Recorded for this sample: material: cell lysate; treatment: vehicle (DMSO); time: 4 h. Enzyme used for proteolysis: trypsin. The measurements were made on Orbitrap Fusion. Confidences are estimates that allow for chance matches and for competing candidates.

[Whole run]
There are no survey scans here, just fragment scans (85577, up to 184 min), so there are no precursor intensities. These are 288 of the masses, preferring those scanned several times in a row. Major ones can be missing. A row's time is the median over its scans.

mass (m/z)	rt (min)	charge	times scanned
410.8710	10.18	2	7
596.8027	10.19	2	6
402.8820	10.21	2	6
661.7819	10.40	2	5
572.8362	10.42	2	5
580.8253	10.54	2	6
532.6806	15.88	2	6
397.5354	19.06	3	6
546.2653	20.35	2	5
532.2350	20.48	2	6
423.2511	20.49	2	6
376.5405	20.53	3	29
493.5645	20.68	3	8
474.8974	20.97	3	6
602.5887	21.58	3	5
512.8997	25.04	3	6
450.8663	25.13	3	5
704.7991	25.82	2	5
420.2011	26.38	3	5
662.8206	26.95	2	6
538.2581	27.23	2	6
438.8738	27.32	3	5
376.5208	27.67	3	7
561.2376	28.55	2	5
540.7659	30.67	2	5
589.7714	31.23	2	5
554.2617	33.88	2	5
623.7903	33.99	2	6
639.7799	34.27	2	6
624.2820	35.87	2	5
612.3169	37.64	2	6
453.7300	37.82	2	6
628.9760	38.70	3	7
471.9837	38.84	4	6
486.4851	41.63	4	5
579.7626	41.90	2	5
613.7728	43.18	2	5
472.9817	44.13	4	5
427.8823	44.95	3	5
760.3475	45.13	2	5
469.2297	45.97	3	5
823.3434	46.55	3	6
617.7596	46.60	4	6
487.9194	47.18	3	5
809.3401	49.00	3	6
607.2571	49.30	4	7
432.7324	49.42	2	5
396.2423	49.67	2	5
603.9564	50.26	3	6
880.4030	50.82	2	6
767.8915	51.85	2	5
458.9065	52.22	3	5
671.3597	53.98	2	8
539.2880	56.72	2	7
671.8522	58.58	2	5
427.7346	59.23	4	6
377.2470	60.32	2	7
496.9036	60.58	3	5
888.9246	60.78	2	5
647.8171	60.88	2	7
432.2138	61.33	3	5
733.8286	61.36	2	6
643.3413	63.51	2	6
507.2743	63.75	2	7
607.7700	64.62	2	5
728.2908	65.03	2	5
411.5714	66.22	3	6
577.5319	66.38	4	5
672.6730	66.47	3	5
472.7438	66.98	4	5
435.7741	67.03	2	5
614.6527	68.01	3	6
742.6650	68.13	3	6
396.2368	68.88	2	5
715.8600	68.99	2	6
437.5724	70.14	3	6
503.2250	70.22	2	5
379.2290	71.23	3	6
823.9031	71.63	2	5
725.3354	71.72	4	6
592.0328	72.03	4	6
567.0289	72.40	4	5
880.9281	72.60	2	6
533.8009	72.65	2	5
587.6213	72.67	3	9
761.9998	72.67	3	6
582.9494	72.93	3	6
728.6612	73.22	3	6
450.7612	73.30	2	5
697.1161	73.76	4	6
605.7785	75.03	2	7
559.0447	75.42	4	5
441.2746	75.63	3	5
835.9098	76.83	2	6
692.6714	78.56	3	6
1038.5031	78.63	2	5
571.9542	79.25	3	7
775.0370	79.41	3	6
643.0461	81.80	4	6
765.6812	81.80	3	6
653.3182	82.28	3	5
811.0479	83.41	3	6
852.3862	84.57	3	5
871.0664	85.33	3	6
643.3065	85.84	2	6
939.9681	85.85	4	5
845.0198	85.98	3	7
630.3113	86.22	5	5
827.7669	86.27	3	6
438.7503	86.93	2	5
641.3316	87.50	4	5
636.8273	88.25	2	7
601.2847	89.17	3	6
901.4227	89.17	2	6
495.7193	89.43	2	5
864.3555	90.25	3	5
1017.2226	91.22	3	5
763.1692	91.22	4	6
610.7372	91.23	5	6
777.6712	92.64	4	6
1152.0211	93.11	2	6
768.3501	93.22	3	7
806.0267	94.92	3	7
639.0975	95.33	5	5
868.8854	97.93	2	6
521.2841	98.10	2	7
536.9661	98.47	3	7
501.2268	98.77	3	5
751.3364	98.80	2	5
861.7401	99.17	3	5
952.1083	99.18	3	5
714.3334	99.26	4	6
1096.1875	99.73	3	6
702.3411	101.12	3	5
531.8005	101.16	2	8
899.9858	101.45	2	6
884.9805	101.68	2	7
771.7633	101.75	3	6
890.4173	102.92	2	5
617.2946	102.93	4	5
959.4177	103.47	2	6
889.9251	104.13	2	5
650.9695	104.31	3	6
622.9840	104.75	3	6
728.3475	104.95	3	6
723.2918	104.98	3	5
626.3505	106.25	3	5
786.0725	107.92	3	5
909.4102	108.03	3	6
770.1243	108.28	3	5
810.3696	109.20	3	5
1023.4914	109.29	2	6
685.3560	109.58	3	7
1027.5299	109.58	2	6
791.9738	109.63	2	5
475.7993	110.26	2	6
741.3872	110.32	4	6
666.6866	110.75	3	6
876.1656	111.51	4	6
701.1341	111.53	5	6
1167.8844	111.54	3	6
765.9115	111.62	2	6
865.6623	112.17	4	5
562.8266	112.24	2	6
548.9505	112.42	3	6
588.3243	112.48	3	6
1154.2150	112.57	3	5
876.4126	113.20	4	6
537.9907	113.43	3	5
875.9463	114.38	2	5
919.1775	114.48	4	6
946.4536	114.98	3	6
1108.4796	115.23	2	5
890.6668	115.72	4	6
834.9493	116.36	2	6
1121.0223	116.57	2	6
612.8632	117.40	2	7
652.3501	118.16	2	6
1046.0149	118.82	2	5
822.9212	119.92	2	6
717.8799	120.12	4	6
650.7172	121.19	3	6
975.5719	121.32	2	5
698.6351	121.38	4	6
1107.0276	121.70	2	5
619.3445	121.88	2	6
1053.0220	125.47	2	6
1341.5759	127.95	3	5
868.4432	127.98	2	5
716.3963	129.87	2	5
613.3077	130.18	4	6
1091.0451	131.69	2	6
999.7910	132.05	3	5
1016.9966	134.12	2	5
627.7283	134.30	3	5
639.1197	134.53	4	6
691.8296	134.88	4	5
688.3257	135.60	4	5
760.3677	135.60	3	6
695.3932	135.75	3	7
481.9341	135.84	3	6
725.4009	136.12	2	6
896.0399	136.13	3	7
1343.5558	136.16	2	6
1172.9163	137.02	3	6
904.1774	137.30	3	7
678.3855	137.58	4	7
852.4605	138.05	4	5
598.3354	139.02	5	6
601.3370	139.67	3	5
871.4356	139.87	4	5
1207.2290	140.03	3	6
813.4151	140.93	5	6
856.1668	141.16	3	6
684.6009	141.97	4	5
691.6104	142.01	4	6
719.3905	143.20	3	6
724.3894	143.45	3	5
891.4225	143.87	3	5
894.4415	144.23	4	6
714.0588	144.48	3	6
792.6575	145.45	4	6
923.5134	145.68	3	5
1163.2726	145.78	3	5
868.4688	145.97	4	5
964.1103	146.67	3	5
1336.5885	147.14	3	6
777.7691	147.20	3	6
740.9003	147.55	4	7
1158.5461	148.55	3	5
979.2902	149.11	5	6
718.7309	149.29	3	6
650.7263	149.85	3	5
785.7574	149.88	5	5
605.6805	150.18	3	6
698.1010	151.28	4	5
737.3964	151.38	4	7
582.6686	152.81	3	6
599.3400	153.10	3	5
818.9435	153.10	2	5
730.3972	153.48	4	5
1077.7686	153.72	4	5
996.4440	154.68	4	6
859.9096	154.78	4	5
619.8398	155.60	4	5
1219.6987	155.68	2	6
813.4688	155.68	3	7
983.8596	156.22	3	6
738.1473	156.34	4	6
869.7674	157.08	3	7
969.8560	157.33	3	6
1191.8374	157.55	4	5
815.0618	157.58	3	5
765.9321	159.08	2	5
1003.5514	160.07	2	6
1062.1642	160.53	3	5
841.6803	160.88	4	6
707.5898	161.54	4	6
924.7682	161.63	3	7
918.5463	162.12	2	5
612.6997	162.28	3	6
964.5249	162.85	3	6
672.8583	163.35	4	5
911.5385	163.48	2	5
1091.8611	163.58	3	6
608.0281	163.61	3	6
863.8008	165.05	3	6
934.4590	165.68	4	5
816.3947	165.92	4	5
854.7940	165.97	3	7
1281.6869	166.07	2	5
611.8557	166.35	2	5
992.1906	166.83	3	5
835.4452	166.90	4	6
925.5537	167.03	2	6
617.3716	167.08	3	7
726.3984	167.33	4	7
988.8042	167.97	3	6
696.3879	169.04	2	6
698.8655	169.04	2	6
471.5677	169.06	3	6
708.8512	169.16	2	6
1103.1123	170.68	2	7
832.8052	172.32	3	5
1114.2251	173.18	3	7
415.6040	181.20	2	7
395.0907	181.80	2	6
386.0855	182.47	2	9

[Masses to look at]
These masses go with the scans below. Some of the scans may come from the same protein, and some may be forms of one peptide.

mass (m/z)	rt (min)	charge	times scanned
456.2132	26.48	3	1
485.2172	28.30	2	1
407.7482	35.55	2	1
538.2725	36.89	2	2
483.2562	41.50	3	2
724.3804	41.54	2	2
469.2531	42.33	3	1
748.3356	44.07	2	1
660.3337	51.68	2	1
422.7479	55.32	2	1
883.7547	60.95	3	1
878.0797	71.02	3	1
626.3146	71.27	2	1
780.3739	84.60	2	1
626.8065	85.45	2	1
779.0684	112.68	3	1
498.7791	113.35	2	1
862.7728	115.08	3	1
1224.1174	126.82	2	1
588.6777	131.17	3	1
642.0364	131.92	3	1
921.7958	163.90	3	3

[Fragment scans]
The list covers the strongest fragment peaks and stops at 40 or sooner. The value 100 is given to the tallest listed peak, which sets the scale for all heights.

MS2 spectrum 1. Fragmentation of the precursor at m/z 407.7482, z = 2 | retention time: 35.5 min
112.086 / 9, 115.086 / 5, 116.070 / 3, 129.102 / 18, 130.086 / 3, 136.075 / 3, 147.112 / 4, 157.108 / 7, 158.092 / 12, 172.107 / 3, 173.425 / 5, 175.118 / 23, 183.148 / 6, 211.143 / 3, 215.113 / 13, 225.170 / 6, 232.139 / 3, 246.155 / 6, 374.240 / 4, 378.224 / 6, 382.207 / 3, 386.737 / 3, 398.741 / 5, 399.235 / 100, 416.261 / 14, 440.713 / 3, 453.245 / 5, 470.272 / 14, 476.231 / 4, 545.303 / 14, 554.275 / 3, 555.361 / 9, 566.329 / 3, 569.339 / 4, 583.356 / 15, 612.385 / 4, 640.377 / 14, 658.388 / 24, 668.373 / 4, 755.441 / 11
Ranked matches:
1) RLEAIGR | probable, 90%
2) RIEAIGR | outside chance, 10%
Protein: Alpha-amylase (GPL26_07995, A0A3E2V3Y7, Enterocloster citroniae)
Matched peaks for the first candidate:
112.086 / 9 immonium R-NH3, 115.086 / 5 none, 116.070 / 3 none, 129.102 / 18 none, 130.086 / 3 none, 136.075 / 3 none, 147.112 / 4 none, 157.108 / 7 y1-H2O, 158.092 / 12 y1-NH3, 172.107 / 3 none, 173.425 / 5 none, 175.118 / 23 y1, 183.148 / 6 none, 211.143 / 3 none, 215.113 / 13 y2-NH3, 225.170 / 6 none, 232.139 / 3 y2, 246.155 / 6 none, 374.240 / 4 none, 378.224 / 6 none, 382.207 / 3 b3-NH3, 386.737 / 3 none, 398.741 / 5 prec-H2O++, 399.235 / 100 b3, 416.261 / 14 y4, 440.713 / 3 none, 453.245 / 5 b4-NH3, 470.272 / 14 b4, 476.231 / 4 none, 545.303 / 14 y5, 554.275 / 3 none, 555.361 / 9 a5, 566.329 / 3 b5-NH3, 569.339 / 4 none, 583.356 / 15 b5, 612.385 / 4 a6, 640.377 / 14 b6, 658.388 / 24 y6, 668.373 / 4 none, 755.441 / 11 none

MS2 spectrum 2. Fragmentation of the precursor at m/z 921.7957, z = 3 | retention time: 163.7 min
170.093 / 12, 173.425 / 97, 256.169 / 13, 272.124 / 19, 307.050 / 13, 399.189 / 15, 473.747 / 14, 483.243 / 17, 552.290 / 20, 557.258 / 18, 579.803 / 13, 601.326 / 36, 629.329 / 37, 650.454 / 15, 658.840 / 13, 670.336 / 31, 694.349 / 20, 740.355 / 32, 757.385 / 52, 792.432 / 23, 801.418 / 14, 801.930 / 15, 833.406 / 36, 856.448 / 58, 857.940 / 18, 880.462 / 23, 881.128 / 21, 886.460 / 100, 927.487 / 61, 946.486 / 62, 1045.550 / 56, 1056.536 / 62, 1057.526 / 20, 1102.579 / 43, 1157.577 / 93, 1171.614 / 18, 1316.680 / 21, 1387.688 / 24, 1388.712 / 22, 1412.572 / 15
Ranked matches: no peptide assigned

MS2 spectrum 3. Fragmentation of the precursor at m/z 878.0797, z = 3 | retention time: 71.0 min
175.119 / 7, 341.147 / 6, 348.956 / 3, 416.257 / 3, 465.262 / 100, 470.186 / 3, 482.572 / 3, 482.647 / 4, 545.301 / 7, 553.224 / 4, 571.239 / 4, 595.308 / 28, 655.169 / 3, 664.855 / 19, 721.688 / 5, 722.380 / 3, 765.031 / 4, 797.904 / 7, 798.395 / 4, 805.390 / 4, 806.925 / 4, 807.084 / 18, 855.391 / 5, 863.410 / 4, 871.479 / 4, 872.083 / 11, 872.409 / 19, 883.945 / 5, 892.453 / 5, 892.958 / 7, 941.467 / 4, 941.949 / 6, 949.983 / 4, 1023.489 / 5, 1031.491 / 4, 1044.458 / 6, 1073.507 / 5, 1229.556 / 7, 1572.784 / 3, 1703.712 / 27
Ranked matches:
1) (pyro)-QTQETYDTAPADRQDIRDEAAVR | secure, 99%
Protein: YqeY-like protein (CLOSTASPAR_03659, C0D319, [Clostridium] asparagiforme)
Matched peaks:
175.119 / 7 y1, 341.147 / 6 b3, 348.956 / 3 none, 416.257 / 3 y4, 465.262 / 100 y8++, 470.186 / 3 b4, 482.572 / 3 none, 482.647 / 4 none, 545.301 / 7 y5, 553.224 / 4 b5-H2O, 571.239 / 4 b5, 595.308 / 28 none, 655.169 / 3 none, 664.855 / 19 y11++, 721.688 / 5 none, 722.380 / 3 y12++, 765.031 / 4 none, 797.904 / 7 y14-NH3++, 798.395 / 4 none, 805.390 / 4 none, 806.925 / 4 none, 807.084 / 18 none, 855.391 / 5 none, 863.410 / 4 none, 871.479 / 4 none, 872.083 / 11 prec-H2O+++, 872.409 / 19 prec-NH3+++, 883.945 / 5 y16-NH3++, 892.453 / 5 y16++, 892.958 / 7 y16++ iso1, 941.467 / 4 y17-NH3++, 941.949 / 6 none, 949.983 / 4 y17++, 1023.489 / 5 none, 1031.491 / 4 y18++, 1044.458 / 6 b18++, 1073.507 / 5 y19-NH3++, 1229.556 / 7 b22++, 1572.784 / 3 none, 1703.712 / 27 b15

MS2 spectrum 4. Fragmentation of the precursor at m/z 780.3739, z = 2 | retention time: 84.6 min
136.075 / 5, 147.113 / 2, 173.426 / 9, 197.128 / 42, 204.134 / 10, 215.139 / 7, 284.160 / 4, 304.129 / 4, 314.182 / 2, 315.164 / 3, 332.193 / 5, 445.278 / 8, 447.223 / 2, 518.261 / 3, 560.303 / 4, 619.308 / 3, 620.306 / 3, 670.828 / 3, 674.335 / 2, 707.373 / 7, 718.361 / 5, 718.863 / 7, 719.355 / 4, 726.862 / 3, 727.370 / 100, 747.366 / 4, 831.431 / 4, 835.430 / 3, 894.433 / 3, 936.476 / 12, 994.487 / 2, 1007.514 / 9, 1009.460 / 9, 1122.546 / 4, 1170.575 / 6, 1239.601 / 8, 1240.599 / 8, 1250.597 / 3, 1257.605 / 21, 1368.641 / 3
Ranked matches: unknown

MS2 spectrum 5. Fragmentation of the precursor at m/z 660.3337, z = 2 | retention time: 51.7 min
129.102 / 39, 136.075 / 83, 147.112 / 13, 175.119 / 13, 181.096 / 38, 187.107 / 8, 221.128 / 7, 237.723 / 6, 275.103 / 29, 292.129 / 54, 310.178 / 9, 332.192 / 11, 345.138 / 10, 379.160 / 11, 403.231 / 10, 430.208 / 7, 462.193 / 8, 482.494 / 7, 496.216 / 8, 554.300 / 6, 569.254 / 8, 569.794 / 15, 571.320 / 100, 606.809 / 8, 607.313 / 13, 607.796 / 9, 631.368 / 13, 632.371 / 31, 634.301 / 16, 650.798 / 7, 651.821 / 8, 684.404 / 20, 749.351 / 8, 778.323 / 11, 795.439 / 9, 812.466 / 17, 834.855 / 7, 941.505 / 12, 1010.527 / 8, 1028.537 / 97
Ranked matches:
1) YQSEQLPAANAK | secure, 99%
Protein: Protein HflK (hflK, C0D5D3, [Clostridium] asparagiforme)
Matched peaks:
129.102 / 39 y1-H2O, 136.075 / 83 immonium Y, 147.112 / 13 y1, 175.119 / 13 none, 181.096 / 38 none, 187.107 / 8 none, 221.128 / 7 none, 237.723 / 6 none, 275.103 / 29 b2-NH3, 292.129 / 54 b2, 310.178 / 9 none, 332.192 / 11 y3, 345.138 / 10 int(QSE), 379.160 / 11 b3, 403.231 / 10 y4, 430.208 / 7 none, 462.193 / 8 none, 482.494 / 7 none, 496.216 / 8 none, 554.300 / 6 y6-NH3, 569.254 / 8 none, 569.794 / 15 y11-H2O++, 571.320 / 100 y6, 606.809 / 8 none, 607.313 / 13 none, 607.796 / 9 none, 631.368 / 13 none, 632.371 / 31 none, 634.301 / 16 none, 650.798 / 7 none, 651.821 / 8 prec-NH3++, 684.404 / 20 y7, 749.351 / 8 b6, 778.323 / 11 none, 795.439 / 9 y8-NH3, 812.466 / 17 y8, 834.855 / 7 none, 941.505 / 12 y9, 1010.527 / 8 y10-H2O, 1028.537 / 97 y10

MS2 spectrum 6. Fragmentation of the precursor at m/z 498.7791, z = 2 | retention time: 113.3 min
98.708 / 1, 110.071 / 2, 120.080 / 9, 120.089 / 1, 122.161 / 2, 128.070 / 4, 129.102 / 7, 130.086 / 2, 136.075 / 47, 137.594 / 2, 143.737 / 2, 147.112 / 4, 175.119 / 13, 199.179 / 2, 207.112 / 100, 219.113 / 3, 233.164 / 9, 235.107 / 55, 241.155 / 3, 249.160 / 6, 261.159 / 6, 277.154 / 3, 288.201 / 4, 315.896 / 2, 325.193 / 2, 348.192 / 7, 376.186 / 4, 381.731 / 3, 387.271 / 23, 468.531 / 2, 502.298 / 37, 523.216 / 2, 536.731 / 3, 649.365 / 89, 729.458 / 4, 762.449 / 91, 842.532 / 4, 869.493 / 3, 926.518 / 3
Ranked matches:
1) AYLFDVIR | secure, 99%
Protein: a variant or close relative of Alpha-amylase (GPL26_07995, A0A3E2V3Y7, Enterocloster citroniae)
Matched peaks:
98.708 / 1 none, 110.071 / 2 none, 120.080 / 9 immonium F, 120.089 / 1 none, 122.161 / 2 none, 128.070 / 4 none, 129.102 / 7 none, 130.086 / 2 none, 136.075 / 47 immonium Y, 137.594 / 2 none, 143.737 / 2 none, 147.112 / 4 none, 175.119 / 13 y1, 199.179 / 2 none, 207.112 / 100 a2, 219.113 / 3 none, 233.164 / 9 int(LF-CO), 235.107 / 55 b2, 241.155 / 3 none, 249.160 / 6 int(YL-CO), 261.159 / 6 int(LF), 277.154 / 3 int(YL), 288.201 / 4 y2, 315.896 / 2 none, 325.193 / 2 none, 348.192 / 7 b3, 376.186 / 4 int(LFD), 381.731 / 3 y6++, 387.271 / 23 y3, 468.531 / 2 none, 502.298 / 37 y4, 523.216 / 2 none, 536.731 / 3 none, 649.365 / 89 y5, 729.458 / 4 none, 762.449 / 91 y6, 842.532 / 4 none, 869.493 / 3 none, 926.518 / 3 none

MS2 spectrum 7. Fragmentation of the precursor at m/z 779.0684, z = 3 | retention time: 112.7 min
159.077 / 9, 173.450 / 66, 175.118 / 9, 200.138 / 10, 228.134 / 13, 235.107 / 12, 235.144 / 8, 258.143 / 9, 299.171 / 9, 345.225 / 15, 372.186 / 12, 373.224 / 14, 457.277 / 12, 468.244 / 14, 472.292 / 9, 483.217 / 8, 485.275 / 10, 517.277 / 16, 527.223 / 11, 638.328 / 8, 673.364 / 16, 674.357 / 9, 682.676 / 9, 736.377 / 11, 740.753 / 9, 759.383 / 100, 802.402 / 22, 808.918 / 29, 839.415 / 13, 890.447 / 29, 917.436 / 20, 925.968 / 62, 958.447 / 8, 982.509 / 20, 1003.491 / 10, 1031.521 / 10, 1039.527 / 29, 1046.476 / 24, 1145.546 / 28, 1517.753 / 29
Ranked matches:
1) TGVNLAYVPFKVEDEGVGDAVR | secure, 99%
Protein: Multifunctional fusion protein (aroE, A0ABV1DBC0, Enterocloster hominis)
Matched peaks:
159.077 / 9 b2, 173.450 / 66 none, 175.118 / 9 y1, 200.138 / 10 int(NL-CO), 228.134 / 13 int(NL), 235.107 / 12 int(AY), 235.144 / 8 none, 258.143 / 9 b3, 299.171 / 9 int(NLA), 345.225 / 15 y3, 372.186 / 12 b4, 373.224 / 14 int(PFK), 457.277 / 12 a5, 468.244 / 14 b5-NH3, 472.292 / 9 int(VPFK), 483.217 / 8 none, 485.275 / 10 b5, 517.277 / 16 y5, 527.223 / 11 none, 638.328 / 8 none, 673.364 / 16 y7, 674.357 / 9 none, 682.676 / 9 none, 736.377 / 11 none, 740.753 / 9 none, 759.383 / 100 y14++, 802.402 / 22 y8, 808.918 / 29 y15++, 839.415 / 13 none, 890.447 / 29 y16++, 917.436 / 20 y9, 925.968 / 62 y17++, 958.447 / 8 none, 982.509 / 20 y18++, 1003.491 / 10 none, 1031.521 / 10 b20++, 1039.527 / 29 y19++, 1046.476 / 24 y10, 1145.546 / 28 y11, 1517.753 / 29 y14

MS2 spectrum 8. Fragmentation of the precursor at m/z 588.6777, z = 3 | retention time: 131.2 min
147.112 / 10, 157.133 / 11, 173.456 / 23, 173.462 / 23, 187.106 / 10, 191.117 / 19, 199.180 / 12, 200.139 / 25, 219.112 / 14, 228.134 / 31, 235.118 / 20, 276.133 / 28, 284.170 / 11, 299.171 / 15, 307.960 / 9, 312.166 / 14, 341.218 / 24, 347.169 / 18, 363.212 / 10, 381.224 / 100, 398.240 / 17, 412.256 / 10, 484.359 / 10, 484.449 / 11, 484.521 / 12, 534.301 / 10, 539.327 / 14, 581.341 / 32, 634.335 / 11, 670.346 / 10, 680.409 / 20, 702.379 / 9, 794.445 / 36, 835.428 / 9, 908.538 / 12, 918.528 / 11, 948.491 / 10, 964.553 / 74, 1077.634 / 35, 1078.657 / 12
Ranked matches:
1) GAFALNILGLNVTVPHK | secure, 99%
Protein: Multifunctional fusion protein (aroE, A0ABV1DBC0, Enterocloster hominis)
Matched peaks:
147.112 / 10 y1, 157.133 / 11 none, 173.456 / 23 none, 173.462 / 23 none, 187.106 / 10 none, 191.117 / 19 y3++, 199.180 / 12 none, 200.139 / 25 int(LN-CO), 219.112 / 14 int(AF), 228.134 / 31 int(LN), 235.118 / 20 int(PH), 276.133 / 28 b3, 284.170 / 11 y2, 299.171 / 15 int(ALN), 307.960 / 9 none, 312.166 / 14 none, 341.218 / 24 int(LNI), 347.169 / 18 b4, 363.212 / 10 y3-H2O, 381.224 / 100 y3, 398.240 / 17 int(NILG), 412.256 / 10 int(ALNI), 484.359 / 10 none, 484.449 / 11 none, 484.521 / 12 none, 534.301 / 10 none, 539.327 / 14 y10++, 581.341 / 32 y5, 634.335 / 11 none, 670.346 / 10 b7-NH3, 680.409 / 20 y6, 702.379 / 9 none, 794.445 / 36 y7, 835.428 / 9 none, 908.538 / 12 none, 918.528 / 11 none, 948.491 / 10 none, 964.553 / 74 y9, 1077.634 / 35 y10, 1078.657 / 12 none

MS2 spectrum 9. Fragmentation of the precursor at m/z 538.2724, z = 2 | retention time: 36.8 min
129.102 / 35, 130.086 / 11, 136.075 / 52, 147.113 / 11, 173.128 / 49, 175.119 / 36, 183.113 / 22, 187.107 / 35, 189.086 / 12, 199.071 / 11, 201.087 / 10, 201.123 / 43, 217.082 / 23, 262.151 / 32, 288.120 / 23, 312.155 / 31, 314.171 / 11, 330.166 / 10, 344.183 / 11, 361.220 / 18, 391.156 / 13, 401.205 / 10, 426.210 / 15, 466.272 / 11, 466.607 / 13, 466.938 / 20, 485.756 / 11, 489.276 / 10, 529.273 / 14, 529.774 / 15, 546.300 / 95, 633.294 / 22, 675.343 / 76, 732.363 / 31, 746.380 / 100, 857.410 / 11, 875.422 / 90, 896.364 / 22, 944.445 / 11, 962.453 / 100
Ranked matches:
1) ISEAEGQVSR | secure, 99%
Protein: Protein HflK (hflK, C0D5D3, [Clostridium] asparagiforme)
Matched peaks:
129.102 / 35 none, 130.086 / 11 none, 136.075 / 52 none, 147.113 / 11 none, 173.128 / 49 a2, 175.119 / 36 y1, 183.113 / 22 b2-H2O, 187.107 / 35 int(VS), 189.086 / 12 int(SE-CO), 199.071 / 11 int(SE-H2O), 201.087 / 10 int(EA), 201.123 / 43 b2, 217.082 / 23 int(SE), 262.151 / 32 y2, 288.120 / 23 int(SEA), 312.155 / 31 b3-H2O, 314.171 / 11 none, 330.166 / 10 b3, 344.183 / 11 none, 361.220 / 18 y3, 391.156 / 13 none, 401.205 / 10 b4, 426.210 / 15 none, 466.272 / 11 none, 466.607 / 13 none, 466.938 / 20 none, 485.756 / 11 none, 489.276 / 10 y4, 529.273 / 14 prec-H2O++, 529.774 / 15 prec-H2O++ iso1, 546.300 / 95 y5, 633.294 / 22 none, 675.343 / 76 y6, 732.363 / 31 none, 746.380 / 100 y7, 857.410 / 11 y8-H2O, 875.422 / 90 y8, 896.364 / 22 none, 944.445 / 11 y9-H2O, 962.453 / 100 y9

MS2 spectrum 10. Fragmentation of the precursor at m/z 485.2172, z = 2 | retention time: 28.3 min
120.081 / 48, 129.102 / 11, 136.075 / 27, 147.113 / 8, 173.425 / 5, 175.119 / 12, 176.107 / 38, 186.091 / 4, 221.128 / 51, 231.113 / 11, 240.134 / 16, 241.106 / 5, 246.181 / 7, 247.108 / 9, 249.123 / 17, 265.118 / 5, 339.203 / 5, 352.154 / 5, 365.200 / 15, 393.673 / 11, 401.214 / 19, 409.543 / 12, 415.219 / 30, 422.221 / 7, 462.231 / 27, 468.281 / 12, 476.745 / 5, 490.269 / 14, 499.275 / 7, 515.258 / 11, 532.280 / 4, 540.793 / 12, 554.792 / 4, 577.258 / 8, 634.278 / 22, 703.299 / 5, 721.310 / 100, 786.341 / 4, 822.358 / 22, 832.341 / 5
Ranked matches:
1) FTSGDGTER | secure, 99%
Protein: PTS sugar transporter subunit IIB (WMQ36_06900, A0ABV1D4L5, Enterocloster hominis)
Matched peaks:
120.081 / 48 immonium F, 129.102 / 11 none, 136.075 / 27 none, 147.113 / 8 none, 173.425 / 5 none, 175.119 / 12 y1, 176.107 / 38 none, 186.091 / 4 none, 221.128 / 51 a2, 231.113 / 11 b2-H2O, 240.134 / 16 none, 241.106 / 5 none, 246.181 / 7 none, 247.108 / 9 none, 249.123 / 17 b2, 265.118 / 5 none, 339.203 / 5 none, 352.154 / 5 y7-H2O++, 365.200 / 15 none, 393.673 / 11 none, 401.214 / 19 none, 409.543 / 12 none, 415.219 / 30 none, 422.221 / 7 none, 462.231 / 27 y4, 468.281 / 12 none, 476.745 / 5 none, 490.269 / 14 none, 499.275 / 7 none, 515.258 / 11 none, 532.280 / 4 none, 540.793 / 12 none, 554.792 / 4 none, 577.258 / 8 y5, 634.278 / 22 y6, 703.299 / 5 y7-H2O, 721.310 / 100 y7, 786.341 / 4 none, 822.358 / 22 y8, 832.341 / 5 none

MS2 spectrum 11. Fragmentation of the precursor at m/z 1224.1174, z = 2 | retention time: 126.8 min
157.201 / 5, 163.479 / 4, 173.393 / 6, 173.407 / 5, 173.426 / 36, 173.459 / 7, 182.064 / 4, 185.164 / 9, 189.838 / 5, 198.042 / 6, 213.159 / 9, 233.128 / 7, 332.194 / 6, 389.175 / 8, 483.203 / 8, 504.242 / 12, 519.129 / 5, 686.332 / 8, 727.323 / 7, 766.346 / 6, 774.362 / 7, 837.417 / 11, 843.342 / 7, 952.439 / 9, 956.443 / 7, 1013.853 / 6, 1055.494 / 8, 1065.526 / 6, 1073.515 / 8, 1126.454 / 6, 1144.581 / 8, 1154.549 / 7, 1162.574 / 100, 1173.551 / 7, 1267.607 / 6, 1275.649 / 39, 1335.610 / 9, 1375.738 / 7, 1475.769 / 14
Ranked matches:
1) VIVDGSDGTQTVLPLDSFVDGNAK | probable, 90%
Protein: Protein HflK (hflK, C0D5D3, [Clostridium] asparagiforme)
Matched peaks:
157.201 / 5 none, 163.479 / 4 none, 173.393 / 6 none, 173.407 / 5 none, 173.426 / 36 none, 173.459 / 7 none, 182.064 / 4 none, 185.164 / 9 a2, 189.838 / 5 none, 198.042 / 6 none, 213.159 / 9 b2, 233.128 / 7 none, 332.194 / 6 y3, 389.175 / 8 none, 483.203 / 8 none, 504.242 / 12 y5, 519.129 / 5 none, 686.332 / 8 b7, 727.323 / 7 none, 766.346 / 6 none, 774.362 / 7 none, 837.417 / 11 y8, 843.342 / 7 none, 952.439 / 9 y9, 956.443 / 7 none, 1013.853 / 6 none, 1055.494 / 8 b11-H2O, 1065.526 / 6 y10, 1073.515 / 8 b11, 1126.454 / 6 none, 1144.581 / 8 y11-H2O, 1154.549 / 7 b12-H2O, 1162.574 / 100 y11, 1173.551 / 7 none, 1267.607 / 6 none, 1275.649 / 39 y12, 1335.610 / 9 none, 1375.738 / 7 none, 1475.769 / 14 y14

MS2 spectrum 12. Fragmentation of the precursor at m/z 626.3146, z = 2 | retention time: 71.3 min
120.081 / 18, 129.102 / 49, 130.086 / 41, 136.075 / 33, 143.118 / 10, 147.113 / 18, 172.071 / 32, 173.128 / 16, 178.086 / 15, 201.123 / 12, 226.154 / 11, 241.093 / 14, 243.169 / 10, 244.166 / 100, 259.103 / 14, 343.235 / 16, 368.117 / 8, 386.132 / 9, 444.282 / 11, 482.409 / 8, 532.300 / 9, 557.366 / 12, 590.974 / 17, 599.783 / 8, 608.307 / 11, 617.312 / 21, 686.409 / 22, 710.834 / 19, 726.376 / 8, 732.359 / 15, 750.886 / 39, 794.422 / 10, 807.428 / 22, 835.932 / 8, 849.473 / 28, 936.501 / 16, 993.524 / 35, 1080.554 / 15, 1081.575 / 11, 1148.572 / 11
Ranked matches:
1) NGSGSYELTVPK | secure, 99%
Protein: Thioether cross-link-forming SCIFF peptide maturase (scfB, A0ABV1DAG1, Enterocloster hominis)
Matched peaks:
120.081 / 18 none, 129.102 / 49 y1-H2O, 130.086 / 41 y1-NH3, 136.075 / 33 immonium Y, 143.118 / 10 none, 147.113 / 18 y1, 172.071 / 32 b2, 173.128 / 16 int(TV-CO), 178.086 / 15 none, 201.123 / 12 int(TV), 226.154 / 11 y2-H2O, 241.093 / 14 b3-H2O, 243.169 / 10 none, 244.166 / 100 y2, 259.103 / 14 b3, 343.235 / 16 y3, 368.117 / 8 none, 386.132 / 9 b5-NH3, 444.282 / 11 y4, 482.409 / 8 none, 532.300 / 9 none, 557.366 / 12 y5, 590.974 / 17 none, 599.783 / 8 none, 608.307 / 11 none, 617.312 / 21 prec-H2O++, 686.409 / 22 y6, 710.834 / 19 none, 726.376 / 8 none, 732.359 / 15 none, 750.886 / 39 none, 794.422 / 10 none, 807.428 / 22 none, 835.932 / 8 none, 849.473 / 28 y7, 936.501 / 16 y8, 993.524 / 35 y9, 1080.554 / 15 y10, 1081.575 / 11 none, 1148.572 / 11 none

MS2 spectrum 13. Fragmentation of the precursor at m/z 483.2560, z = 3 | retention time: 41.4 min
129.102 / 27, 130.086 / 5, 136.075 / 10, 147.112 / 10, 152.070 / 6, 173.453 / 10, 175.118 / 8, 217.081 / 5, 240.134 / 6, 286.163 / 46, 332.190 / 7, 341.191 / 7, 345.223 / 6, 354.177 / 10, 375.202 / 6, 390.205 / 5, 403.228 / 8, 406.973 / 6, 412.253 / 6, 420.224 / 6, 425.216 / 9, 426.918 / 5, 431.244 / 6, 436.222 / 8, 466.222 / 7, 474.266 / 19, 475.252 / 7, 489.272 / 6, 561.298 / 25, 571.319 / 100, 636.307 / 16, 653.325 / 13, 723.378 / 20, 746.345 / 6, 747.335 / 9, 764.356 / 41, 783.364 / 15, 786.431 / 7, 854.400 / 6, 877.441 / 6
Relative to scan 5, the neutral mass is about 128.09 Da heavier. Shared peaks include that scan's y1, y3, y4 and y6. Shifted by that mass: that scan's b2 to 420.224 (b3 here), b6 to 877.441 (b7 here).
Ranked matches:
1) KYQSEQLPAANAK | secure, 99%
Protein: Protein HflK (hflK, C0D5D3, [Clostridium] asparagiforme)
Matched peaks:
129.102 / 27 y1-H2O, 130.086 / 5 y1-NH3, 136.075 / 10 immonium Y, 147.112 / 10 y1, 152.070 / 6 none, 173.453 / 10 none, 175.118 / 8 none, 217.081 / 5 int(SE), 240.134 / 6 int(PAA), 286.163 / 46 y6++, 332.190 / 7 y3, 341.191 / 7 none, 345.223 / 6 none, 354.177 / 10 int(PAAN), 375.202 / 6 none, 390.205 / 5 none, 403.228 / 8 y4, 406.973 / 6 none, 412.253 / 6 none, 420.224 / 6 b3, 425.216 / 9 int(PAANA), 426.918 / 5 none, 431.244 / 6 none, 436.222 / 8 none, 466.222 / 7 none, 474.266 / 19 y5, 475.252 / 7 none, 489.272 / 6 none, 561.298 / 25 none, 571.319 / 100 y6, 636.307 / 16 b5, 653.325 / 13 none, 723.378 / 20 none, 746.345 / 6 b6-H2O, 747.335 / 9 b6-NH3, 764.356 / 41 b6, 783.364 / 15 none, 786.431 / 7 none, 854.400 / 6 none, 877.441 / 6 b7

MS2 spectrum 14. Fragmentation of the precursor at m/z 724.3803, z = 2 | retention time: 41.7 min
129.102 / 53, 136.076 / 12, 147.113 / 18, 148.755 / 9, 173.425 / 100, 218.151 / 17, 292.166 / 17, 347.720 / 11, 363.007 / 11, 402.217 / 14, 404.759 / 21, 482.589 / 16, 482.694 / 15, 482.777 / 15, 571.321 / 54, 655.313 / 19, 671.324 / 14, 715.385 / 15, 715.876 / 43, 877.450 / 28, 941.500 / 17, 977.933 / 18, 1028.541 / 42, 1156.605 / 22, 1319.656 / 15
Same neutral mass as scan 13, in a different charge state and at about the same time. Shared peaks include scan 13's b7, y1 and y6.
Ranked matches:
1) KYQSEQLPAANAK | secure, 99%
Protein: Protein HflK (hflK, C0D5D3, [Clostridium] asparagiforme)
Matched peaks:
129.102 / 53 y1-H2O, 136.076 / 12 immonium Y, 147.113 / 18 y1, 148.755 / 9 none, 173.425 / 100 none, 218.151 / 17 y2, 292.166 / 17 b2, 347.720 / 11 none, 363.007 / 11 none, 402.217 / 14 b3-H2O, 404.759 / 21 none, 482.589 / 16 none, 482.694 / 15 none, 482.777 / 15 none, 571.321 / 54 y6, 655.313 / 19 none, 671.324 / 14 none, 715.385 / 15 prec-H2O++, 715.876 / 43 prec-NH3++, 877.450 / 28 b7, 941.500 / 17 y9, 977.933 / 18 none, 1028.541 / 42 y10, 1156.605 / 22 y11, 1319.656 / 15 y12

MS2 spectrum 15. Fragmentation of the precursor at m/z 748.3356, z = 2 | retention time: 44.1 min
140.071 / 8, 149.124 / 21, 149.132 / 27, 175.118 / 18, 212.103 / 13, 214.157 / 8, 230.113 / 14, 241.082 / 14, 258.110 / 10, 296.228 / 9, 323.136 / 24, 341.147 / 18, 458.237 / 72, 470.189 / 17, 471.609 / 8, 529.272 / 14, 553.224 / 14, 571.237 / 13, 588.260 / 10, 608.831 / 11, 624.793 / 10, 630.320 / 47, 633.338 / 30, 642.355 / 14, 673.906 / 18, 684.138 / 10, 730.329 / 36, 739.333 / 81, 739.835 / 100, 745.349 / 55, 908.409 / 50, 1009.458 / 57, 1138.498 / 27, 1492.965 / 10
Ranked matches:
1) QTQETYDTAPADR | secure, 99%
Protein: YqeY-like protein (CLOSTASPAR_03659, C0D319, [Clostridium] asparagiforme)
Matched peaks:
140.071 / 8 none, 149.124 / 21 none, 149.132 / 27 none, 175.118 / 18 y1, 212.103 / 13 b2-H2O, 214.157 / 8 none, 230.113 / 14 b2, 241.082 / 14 none, 258.110 / 10 int(QE), 296.228 / 9 none, 323.136 / 24 none, 341.147 / 18 b3-NH3, 458.237 / 72 y4, 470.189 / 17 b4-NH3, 471.609 / 8 none, 529.272 / 14 y5, 553.224 / 14 none, 571.237 / 13 b5-NH3, 588.260 / 10 b5, 608.831 / 11 none, 624.793 / 10 none, 630.320 / 47 y6, 633.338 / 30 none, 642.355 / 14 none, 673.906 / 18 none, 684.138 / 10 none, 730.329 / 36 none, 739.333 / 81 prec-H2O++, 739.835 / 100 prec-H2O++ iso1, 745.349 / 55 y7, 908.409 / 50 y8, 1009.458 / 57 y9, 1138.498 / 27 y10, 1492.965 / 10 none

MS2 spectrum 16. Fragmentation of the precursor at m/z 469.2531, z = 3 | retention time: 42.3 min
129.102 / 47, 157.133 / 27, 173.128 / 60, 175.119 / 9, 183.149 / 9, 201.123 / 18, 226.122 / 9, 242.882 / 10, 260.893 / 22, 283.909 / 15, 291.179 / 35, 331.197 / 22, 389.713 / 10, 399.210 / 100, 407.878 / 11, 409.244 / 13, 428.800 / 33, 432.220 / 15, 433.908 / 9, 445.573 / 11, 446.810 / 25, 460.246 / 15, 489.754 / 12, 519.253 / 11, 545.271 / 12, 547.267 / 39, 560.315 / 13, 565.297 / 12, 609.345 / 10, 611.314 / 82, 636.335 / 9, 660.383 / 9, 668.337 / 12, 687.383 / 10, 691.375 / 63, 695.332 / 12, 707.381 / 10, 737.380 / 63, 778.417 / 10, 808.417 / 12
Ranked matches:
1) ALKDAEAFKQER | secure, 99%
Protein: Protein HflK (hflK, C0D5D3, [Clostridium] asparagiforme)
Matched peaks:
129.102 / 47 none, 157.133 / 27 a2, 173.128 / 60 none, 175.119 / 9 y1, 183.149 / 9 none, 201.123 / 18 none, 226.122 / 9 none, 242.882 / 10 none, 260.893 / 22 none, 283.909 / 15 none, 291.179 / 35 none, 331.197 / 22 none, 389.713 / 10 y6++, 399.210 / 100 none, 407.878 / 11 y10+++, 409.244 / 13 none, 428.800 / 33 none, 432.220 / 15 y3, 433.908 / 9 none, 445.573 / 11 y11+++, 446.810 / 25 none, 460.246 / 15 none, 489.754 / 12 y8++, 519.253 / 11 none, 545.271 / 12 none, 547.267 / 39 y9++, 560.315 / 13 y4, 565.297 / 12 none, 609.345 / 10 none, 611.314 / 82 y10++, 636.335 / 9 none, 660.383 / 9 none, 668.337 / 12 none, 687.383 / 10 none, 691.375 / 63 none, 695.332 / 12 none, 707.381 / 10 y5, 737.380 / 63 none, 778.417 / 10 y6, 808.417 / 12 none

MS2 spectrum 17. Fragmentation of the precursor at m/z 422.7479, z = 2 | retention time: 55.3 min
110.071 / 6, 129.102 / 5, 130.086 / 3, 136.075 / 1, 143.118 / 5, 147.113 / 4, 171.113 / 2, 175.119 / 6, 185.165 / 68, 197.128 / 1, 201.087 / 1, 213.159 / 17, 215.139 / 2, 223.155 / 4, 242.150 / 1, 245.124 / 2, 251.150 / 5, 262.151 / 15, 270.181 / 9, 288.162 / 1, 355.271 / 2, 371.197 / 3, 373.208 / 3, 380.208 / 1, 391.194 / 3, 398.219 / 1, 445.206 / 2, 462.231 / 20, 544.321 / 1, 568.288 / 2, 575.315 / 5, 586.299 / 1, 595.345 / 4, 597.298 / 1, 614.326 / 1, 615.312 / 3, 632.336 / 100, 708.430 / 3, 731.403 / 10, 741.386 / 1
Ranked matches:
1) LVGIAESR | secure, 99%
Protein: ABC transporter, ATP-binding protein (CLOSTASPAR_00504, C0CU55, [Clostridium] asparagiforme)
Matched peaks:
110.071 / 6 none, 129.102 / 5 none, 130.086 / 3 none, 136.075 / 1 none, 143.118 / 5 int(GI-CO), 147.113 / 4 none, 171.113 / 2 int(GI), 175.119 / 6 y1, 185.165 / 68 a2, 197.128 / 1 none, 201.087 / 1 int(AE), 213.159 / 17 b2, 215.139 / 2 none, 223.155 / 4 none, 242.150 / 1 int(GIA), 245.124 / 2 y2-NH3, 251.150 / 5 none, 262.151 / 15 y2, 270.181 / 9 b3, 288.162 / 1 y5++, 355.271 / 2 none, 371.197 / 3 none, 373.208 / 3 none, 380.208 / 1 none, 391.194 / 3 y3, 398.219 / 1 none, 445.206 / 2 y4-NH3, 462.231 / 20 y4, 544.321 / 1 none, 568.288 / 2 none, 575.315 / 5 y5, 586.299 / 1 none, 595.345 / 4 none, 597.298 / 1 none, 614.326 / 1 y6-H2O, 615.312 / 3 y6-NH3, 632.336 / 100 y6, 708.430 / 3 none, 731.403 / 10 y7, 741.386 / 1 none
Another precursor seems to contribute: HLFSTLK (2+, m/z 423.25): 147.113 = y1, 251.150 = b2, 398.219 = b3, 586.299 = b5, 595.345 = y5, 708.430 = y6

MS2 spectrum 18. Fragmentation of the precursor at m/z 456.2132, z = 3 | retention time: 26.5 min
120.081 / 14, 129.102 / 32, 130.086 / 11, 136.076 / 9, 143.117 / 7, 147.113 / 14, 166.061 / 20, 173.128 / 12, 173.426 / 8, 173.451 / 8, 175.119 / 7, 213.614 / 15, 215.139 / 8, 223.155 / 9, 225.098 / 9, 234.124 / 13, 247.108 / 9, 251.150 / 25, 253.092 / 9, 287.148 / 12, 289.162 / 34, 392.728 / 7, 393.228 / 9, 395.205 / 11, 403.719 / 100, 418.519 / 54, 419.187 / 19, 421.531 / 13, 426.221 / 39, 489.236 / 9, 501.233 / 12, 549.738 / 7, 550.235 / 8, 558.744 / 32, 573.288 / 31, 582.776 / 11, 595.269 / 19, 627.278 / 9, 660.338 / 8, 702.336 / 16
Ranked matches:
1) IHDGNQEFHGGR | secure, 99%
Protein: Alpha-amylase (GPL26_07995, A0A3E2V3Y7, Enterocloster citroniae)
Matched peaks:
120.081 / 14 immonium F, 129.102 / 32 none, 130.086 / 11 none, 136.076 / 9 none, 143.117 / 7 none, 147.113 / 14 none, 166.061 / 20 none, 173.128 / 12 none, 173.426 / 8 none, 173.451 / 8 none, 175.119 / 7 y1, 213.614 / 15 y4++, 215.139 / 8 none, 223.155 / 9 a2, 225.098 / 9 none, 234.124 / 13 none, 247.108 / 9 none, 251.150 / 25 b2, 253.092 / 9 none, 287.148 / 12 y5++, 289.162 / 34 y3, 392.728 / 7 none, 393.228 / 9 none, 395.205 / 11 none, 403.719 / 100 none, 418.519 / 54 y11+++, 419.187 / 19 none, 421.531 / 13 none, 426.221 / 39 y4, 489.236 / 9 none, 501.233 / 12 y9++, 549.738 / 7 y10-H2O++, 550.235 / 8 y10-NH3++, 558.744 / 32 y10++, 573.288 / 31 y5, 582.776 / 11 none, 595.269 / 19 none, 627.278 / 9 y11++, 660.338 / 8 none, 702.336 / 16 y6

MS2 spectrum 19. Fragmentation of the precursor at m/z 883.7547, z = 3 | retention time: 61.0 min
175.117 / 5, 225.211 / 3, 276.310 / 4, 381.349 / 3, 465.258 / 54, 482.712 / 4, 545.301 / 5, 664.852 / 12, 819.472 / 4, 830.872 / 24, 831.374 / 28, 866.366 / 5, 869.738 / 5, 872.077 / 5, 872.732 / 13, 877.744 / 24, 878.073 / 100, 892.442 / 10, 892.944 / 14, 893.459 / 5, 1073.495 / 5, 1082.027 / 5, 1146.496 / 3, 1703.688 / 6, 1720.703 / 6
Compared with scan 3, this peptide measures about 17.02 Da heavier. The peaks in common include that scan's y1, y5, y8++, y11++ and y16++. Shifted by that mass: that scan's b15 to 1720.703.
Ranked matches:
1) QTQETYDTAPADRQDIRDEAAVR | probable, 90%
Protein: YqeY-like protein (CLOSTASPAR_03659, C0D319, [Clostridium] asparagiforme)
Matched peaks:
175.117 / 5 y1, 225.211 / 3 none, 276.310 / 4 none, 381.349 / 3 none, 465.258 / 54 y8++, 482.712 / 4 none, 545.301 / 5 y5, 664.852 / 12 y11++, 819.472 / 4 none, 830.872 / 24 none, 831.374 / 28 none, 866.366 / 5 b7, 869.738 / 5 none, 872.077 / 5 none, 872.732 / 13 none, 877.744 / 24 prec-H2O+++, 878.073 / 100 prec-NH3+++, 892.442 / 10 y16++, 892.944 / 14 y16++ iso1, 893.459 / 5 none, 1073.495 / 5 y19-NH3++, 1082.027 / 5 y19++, 1146.496 / 3 none, 1703.688 / 6 b15-NH3, 1720.703 / 6 b15

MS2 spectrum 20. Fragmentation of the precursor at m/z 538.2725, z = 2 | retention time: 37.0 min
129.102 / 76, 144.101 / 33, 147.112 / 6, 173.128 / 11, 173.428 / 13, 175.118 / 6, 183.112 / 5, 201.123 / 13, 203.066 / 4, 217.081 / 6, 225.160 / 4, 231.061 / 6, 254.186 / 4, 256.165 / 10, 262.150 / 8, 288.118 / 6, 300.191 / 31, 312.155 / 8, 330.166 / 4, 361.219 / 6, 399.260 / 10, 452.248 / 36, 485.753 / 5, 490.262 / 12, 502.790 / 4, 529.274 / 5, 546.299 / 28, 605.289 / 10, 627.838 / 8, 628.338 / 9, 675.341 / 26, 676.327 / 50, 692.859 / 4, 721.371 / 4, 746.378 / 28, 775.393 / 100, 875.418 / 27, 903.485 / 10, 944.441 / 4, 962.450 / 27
The same precursor as scan 9 and at about the same time. The peaks in common include that scan's y1, y2, y3, y5, y6, y7, y8 and y9.
Ranked matches:
1) ISEAEGQVSR | secure, 99%
Protein: Protein HflK (hflK, C0D5D3, [Clostridium] asparagiforme)
Matched peaks:
129.102 / 76 none, 144.101 / 33 none, 147.112 / 6 none, 173.128 / 11 a2, 173.428 / 13 none, 175.118 / 6 y1, 183.112 / 5 b2-H2O, 201.123 / 13 b2, 203.066 / 4 none, 217.081 / 6 none, 225.160 / 4 none, 231.061 / 6 none, 254.186 / 4 none, 256.165 / 10 none, 262.150 / 8 y2, 288.118 / 6 int(SEA), 300.191 / 31 none, 312.155 / 8 b3-H2O, 330.166 / 4 b3, 361.219 / 6 y3, 399.260 / 10 none, 452.248 / 36 none, 485.753 / 5 none, 490.262 / 12 none, 502.790 / 4 none, 529.274 / 5 none, 546.299 / 28 y5, 605.289 / 10 none, 627.838 / 8 none, 628.338 / 9 none, 675.341 / 26 y6, 676.327 / 50 none, 692.859 / 4 none, 721.371 / 4 none, 746.378 / 28 y7, 775.393 / 100 none, 875.418 / 27 y8, 903.485 / 10 none, 944.441 / 4 y9-H2O, 962.450 / 27 y9

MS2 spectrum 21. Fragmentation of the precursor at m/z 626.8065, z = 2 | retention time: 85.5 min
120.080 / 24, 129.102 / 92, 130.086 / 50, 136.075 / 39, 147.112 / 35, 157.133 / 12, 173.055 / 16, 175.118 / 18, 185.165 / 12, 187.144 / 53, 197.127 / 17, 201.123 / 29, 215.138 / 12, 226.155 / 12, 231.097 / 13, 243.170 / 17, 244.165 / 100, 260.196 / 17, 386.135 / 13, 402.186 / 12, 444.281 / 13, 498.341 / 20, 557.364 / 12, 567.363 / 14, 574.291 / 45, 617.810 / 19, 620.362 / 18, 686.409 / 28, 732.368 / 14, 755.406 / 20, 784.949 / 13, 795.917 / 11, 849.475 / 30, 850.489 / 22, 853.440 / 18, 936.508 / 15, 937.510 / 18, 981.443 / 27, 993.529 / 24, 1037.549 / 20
Compared with scan 12, this peptide measures about 0.98 Da heavier. The peaks in common include scan 12's y1, y2, y4, y5, y6, y7, y8 and y9. Moved by the same mass: scan 12's b2 to 173.055.
Ranked matches:
1) N(deam)GSGSYELTVPK | secure, 98%
Protein: Thioether cross-link-forming SCIFF peptide maturase (scfB, A0ABV1DAG1, Enterocloster hominis)
Matched peaks:
120.080 / 24 none, 129.102 / 92 y1-H2O, 130.086 / 50 y1-NH3, 136.075 / 39 immonium Y, 147.112 / 35 y1, 157.133 / 12 none, 173.055 / 16 b2, 175.118 / 18 none, 185.165 / 12 none, 187.144 / 53 none, 197.127 / 17 none, 201.123 / 29 none, 215.138 / 12 none, 226.155 / 12 y2-H2O, 231.097 / 13 none, 243.170 / 17 none, 244.165 / 100 y2, 260.196 / 17 none, 386.135 / 13 b5-H2O, 402.186 / 12 none, 444.281 / 13 y4, 498.341 / 20 none, 557.364 / 12 y5, 567.363 / 14 none, 574.291 / 45 none, 617.810 / 19 prec-H2O++, 620.362 / 18 none, 686.409 / 28 y6, 732.368 / 14 none, 755.406 / 20 none, 784.949 / 13 none, 795.917 / 11 none, 849.475 / 30 y7, 850.489 / 22 none, 853.440 / 18 none, 936.508 / 15 y8, 937.510 / 18 none, 981.443 / 27 none, 993.529 / 24 y9, 1037.549 / 20 none

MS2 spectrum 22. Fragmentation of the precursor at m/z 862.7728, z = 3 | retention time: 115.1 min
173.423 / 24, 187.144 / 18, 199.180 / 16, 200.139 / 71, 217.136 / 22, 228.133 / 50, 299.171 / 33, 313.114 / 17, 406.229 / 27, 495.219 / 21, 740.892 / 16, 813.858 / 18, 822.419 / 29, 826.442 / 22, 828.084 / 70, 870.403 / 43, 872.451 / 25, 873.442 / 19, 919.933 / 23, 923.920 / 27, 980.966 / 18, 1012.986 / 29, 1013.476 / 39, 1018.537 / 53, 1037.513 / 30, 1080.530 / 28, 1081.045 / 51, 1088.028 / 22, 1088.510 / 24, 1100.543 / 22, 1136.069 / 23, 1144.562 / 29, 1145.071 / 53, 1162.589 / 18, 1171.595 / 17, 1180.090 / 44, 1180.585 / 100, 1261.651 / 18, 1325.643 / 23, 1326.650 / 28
Ranked matches:
1) NLAQSYIRDTVGSYGVDEVITTGK | probable, 90%
Protein: Protein HflK (hflK, C0D5D3, [Clostridium] asparagiforme)
Matched peaks:
173.423 / 24 none, 187.144 / 18 none, 199.180 / 16 none, 200.139 / 71 a2, 217.136 / 22 none, 228.133 / 50 b2, 299.171 / 33 b3, 313.114 / 17 none, 406.229 / 27 y4, 495.219 / 21 none, 740.892 / 16 none, 813.858 / 18 none, 822.419 / 29 none, 826.442 / 22 none, 828.084 / 70 none, 870.403 / 43 none, 872.451 / 25 none, 873.442 / 19 none, 919.933 / 23 none, 923.920 / 27 none, 980.966 / 18 none, 1012.986 / 29 none, 1013.476 / 39 none, 1018.537 / 53 y10, 1037.513 / 30 none, 1080.530 / 28 y20++, 1081.045 / 51 none, 1088.028 / 22 none, 1088.510 / 24 none, 1100.543 / 22 none, 1136.069 / 23 y21-NH3++, 1144.562 / 29 y21++, 1145.071 / 53 y21++ iso1, 1162.589 / 18 b10, 1171.595 / 17 none, 1180.090 / 44 y22++, 1180.585 / 100 y22++ iso1, 1261.651 / 18 b11, 1325.643 / 23 y13, 1326.650 / 28 y13 iso1

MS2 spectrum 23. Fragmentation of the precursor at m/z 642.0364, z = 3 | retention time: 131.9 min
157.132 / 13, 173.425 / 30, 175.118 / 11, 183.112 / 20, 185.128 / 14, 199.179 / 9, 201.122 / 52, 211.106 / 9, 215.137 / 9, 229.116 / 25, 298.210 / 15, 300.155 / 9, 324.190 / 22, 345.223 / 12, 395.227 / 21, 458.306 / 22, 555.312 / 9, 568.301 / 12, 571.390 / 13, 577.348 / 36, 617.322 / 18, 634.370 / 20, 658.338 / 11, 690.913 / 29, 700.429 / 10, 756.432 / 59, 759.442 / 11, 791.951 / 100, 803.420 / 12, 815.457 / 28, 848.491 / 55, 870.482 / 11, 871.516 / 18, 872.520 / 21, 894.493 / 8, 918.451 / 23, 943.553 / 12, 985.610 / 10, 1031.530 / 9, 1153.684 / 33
Ranked matches:
1) EVIAMLNPLKDELLAVR | secure, 99%
Protein: Phosphoesterase (CLOSTASPAR_01381, C0CWL5, [Clostridium] asparagiforme)
Matched peaks:
157.132 / 13 int(IA-CO), 173.425 / 30 none, 175.118 / 11 y1, 183.112 / 20 none, 185.128 / 14 int(IA), 199.179 / 9 none, 201.122 / 52 a2, 211.106 / 9 b2-H2O, 215.137 / 9 none, 229.116 / 25 b2, 298.210 / 15 int(LLA), 300.155 / 9 none, 324.190 / 22 b3-H2O, 345.223 / 12 y3, 395.227 / 21 b4-H2O, 458.306 / 22 y4, 555.312 / 9 none, 568.301 / 12 none, 571.390 / 13 y5, 577.348 / 36 y10++, 617.322 / 18 none, 634.370 / 20 y11++, 658.338 / 11 none, 690.913 / 29 y12++, 700.429 / 10 y6, 756.432 / 59 y13++, 759.442 / 11 none, 791.951 / 100 y14++, 803.420 / 12 none, 815.457 / 28 y7, 848.491 / 55 y15++, 870.482 / 11 none, 871.516 / 18 none, 872.520 / 21 none, 894.493 / 8 none, 918.451 / 23 none, 943.553 / 12 y8, 985.610 / 10 none, 1031.530 / 9 none, 1153.684 / 33 y10
Another precursor seems to contribute: IDQVVPEIIDSVDGLNAK (3+, m/z 642.35): 555.312 = b5, 617.322 = y6, 803.420 = y8, 894.493 = b8, 918.451 = y9, 1031.530 = y10

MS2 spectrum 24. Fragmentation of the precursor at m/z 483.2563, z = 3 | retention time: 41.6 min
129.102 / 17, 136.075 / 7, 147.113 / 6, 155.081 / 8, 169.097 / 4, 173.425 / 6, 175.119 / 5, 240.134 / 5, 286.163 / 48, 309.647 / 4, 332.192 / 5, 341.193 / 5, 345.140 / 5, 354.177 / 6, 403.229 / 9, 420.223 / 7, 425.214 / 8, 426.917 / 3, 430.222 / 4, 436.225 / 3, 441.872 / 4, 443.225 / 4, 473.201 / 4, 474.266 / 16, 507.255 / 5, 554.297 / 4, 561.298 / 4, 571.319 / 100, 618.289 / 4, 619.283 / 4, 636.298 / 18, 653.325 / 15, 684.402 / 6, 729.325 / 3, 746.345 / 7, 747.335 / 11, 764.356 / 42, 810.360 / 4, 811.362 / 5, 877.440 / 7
The same precursor as scan 13 and at about the same time. Shared peaks include scan 13's b6, b7, y1, y3, y4, y5, y6 and y6++.
Ranked matches:
1) KYQSEQLPAANAK | secure, 99%
Protein: Protein HflK (hflK, C0D5D3, [Clostridium] asparagiforme)
Matched peaks:
129.102 / 17 y1-H2O, 136.075 / 7 immonium Y, 147.113 / 6 y1, 155.081 / 8 none, 169.097 / 4 int(PA), 173.425 / 6 none, 175.119 / 5 none, 240.134 / 5 int(PAA), 286.163 / 48 y6++, 309.647 / 4 b5-H2O++, 332.192 / 5 y3, 341.193 / 5 none, 345.140 / 5 int(QSE), 354.177 / 6 int(PAAN), 403.229 / 9 y4, 420.223 / 7 b3, 425.214 / 8 int(PAANA), 426.917 / 3 none, 430.222 / 4 b7-H2O++, 436.225 / 3 none, 441.872 / 4 none, 443.225 / 4 none, 473.201 / 4 int(QSEQ), 474.266 / 16 y5, 507.255 / 5 b4, 554.297 / 4 y6-NH3, 561.298 / 4 none, 571.319 / 100 y6, 618.289 / 4 b5-H2O, 619.283 / 4 none, 636.298 / 18 b5, 653.325 / 15 none, 684.402 / 6 y7, 729.325 / 3 none, 746.345 / 7 b6-H2O, 747.335 / 11 b6-NH3, 764.356 / 42 b6, 810.360 / 4 none, 811.362 / 5 none, 877.440 / 7 b7

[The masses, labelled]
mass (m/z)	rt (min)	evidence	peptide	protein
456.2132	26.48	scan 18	IHDGNQEFHGGR	Alpha-amylase (A0A3E2V3Y7)
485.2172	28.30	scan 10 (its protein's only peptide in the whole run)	FTSGDGTER	PTS sugar transporter subunit IIB (A0ABV1D4L5) (rests on one peptide)
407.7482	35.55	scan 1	RLEAIGR	Alpha-amylase (A0A3E2V3Y7)
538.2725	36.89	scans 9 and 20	ISEAEGQVSR	hflK
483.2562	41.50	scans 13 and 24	KYQSEQLPAANAK	hflK
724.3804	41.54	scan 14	KYQSEQLPAANAK	hflK
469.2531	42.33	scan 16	ALKDAEAFKQER	hflK
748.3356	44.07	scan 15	QTQETYDTAPADR	YqeY-like protein (C0D319)
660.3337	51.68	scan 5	YQSEQLPAANAK	hflK
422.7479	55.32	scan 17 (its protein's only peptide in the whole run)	LVGIAESR	ABC transporter, ATP-binding protein (C0CU55) (rests on one peptide)
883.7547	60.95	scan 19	QTQETYDTAPADRQDIRDEAAVR	YqeY-like protein (C0D319)
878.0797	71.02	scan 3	(pyro)-QTQETYDTAPADRQDIRDEAAVR	YqeY-like protein (C0D319)
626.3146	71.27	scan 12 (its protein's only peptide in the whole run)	NGSGSYELTVPK	scfB (rests on one peptide)
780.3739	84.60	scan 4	unassigned	-
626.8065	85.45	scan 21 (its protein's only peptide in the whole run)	N(deam)GSGSYELTVPK	scfB (rests on one peptide)
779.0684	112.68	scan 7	TGVNLAYVPFKVEDEGVGDAVR	aroE
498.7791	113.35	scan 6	AYLFDVIR	a variant or close relative of Alpha-amylase (A0A3E2V3Y7)
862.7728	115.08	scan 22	NLAQSYIRDTVGSYGVDEVITTGK	hflK
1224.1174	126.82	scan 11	VIVDGSDGTQTVLPLDSFVDGNAK	hflK
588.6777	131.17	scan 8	GAFALNILGLNVTVPHK	aroE
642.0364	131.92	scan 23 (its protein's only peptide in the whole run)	EVIAMLNPLKDELLAVR	Phosphoesterase (C0CWL5) (rests on one peptide)
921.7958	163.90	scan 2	unassigned	-

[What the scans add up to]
- Scans 1, 6 and 18: 3 peptides of Alpha-amylase (GPL26_07995, A0A3E2V3Y7, Enterocloster citroniae) or of its close relatives.
- Scans 3, 15 and 19: 2 peptides of YqeY-like protein (CLOSTASPAR_03659, C0D319, [Clostridium] asparagiforme). These scans cover residues 59-81 of its 148 residues.
- Scans 5, 9, 11, 13, 14, 16, 20, 22 and 24: 6 peptides of Protein HflK (hflK, C0D5D3, [Clostridium] asparagiforme). These scans cover residues 172-195, 257-269, 273-294 and 327-350 of its 354 residues.
- Scans 7 and 8: 2 peptides of Multifunctional fusion protein (aroE, A0ABV1DBC0, Enterocloster hominis). These scans cover residues 31-69 of its 462 residues.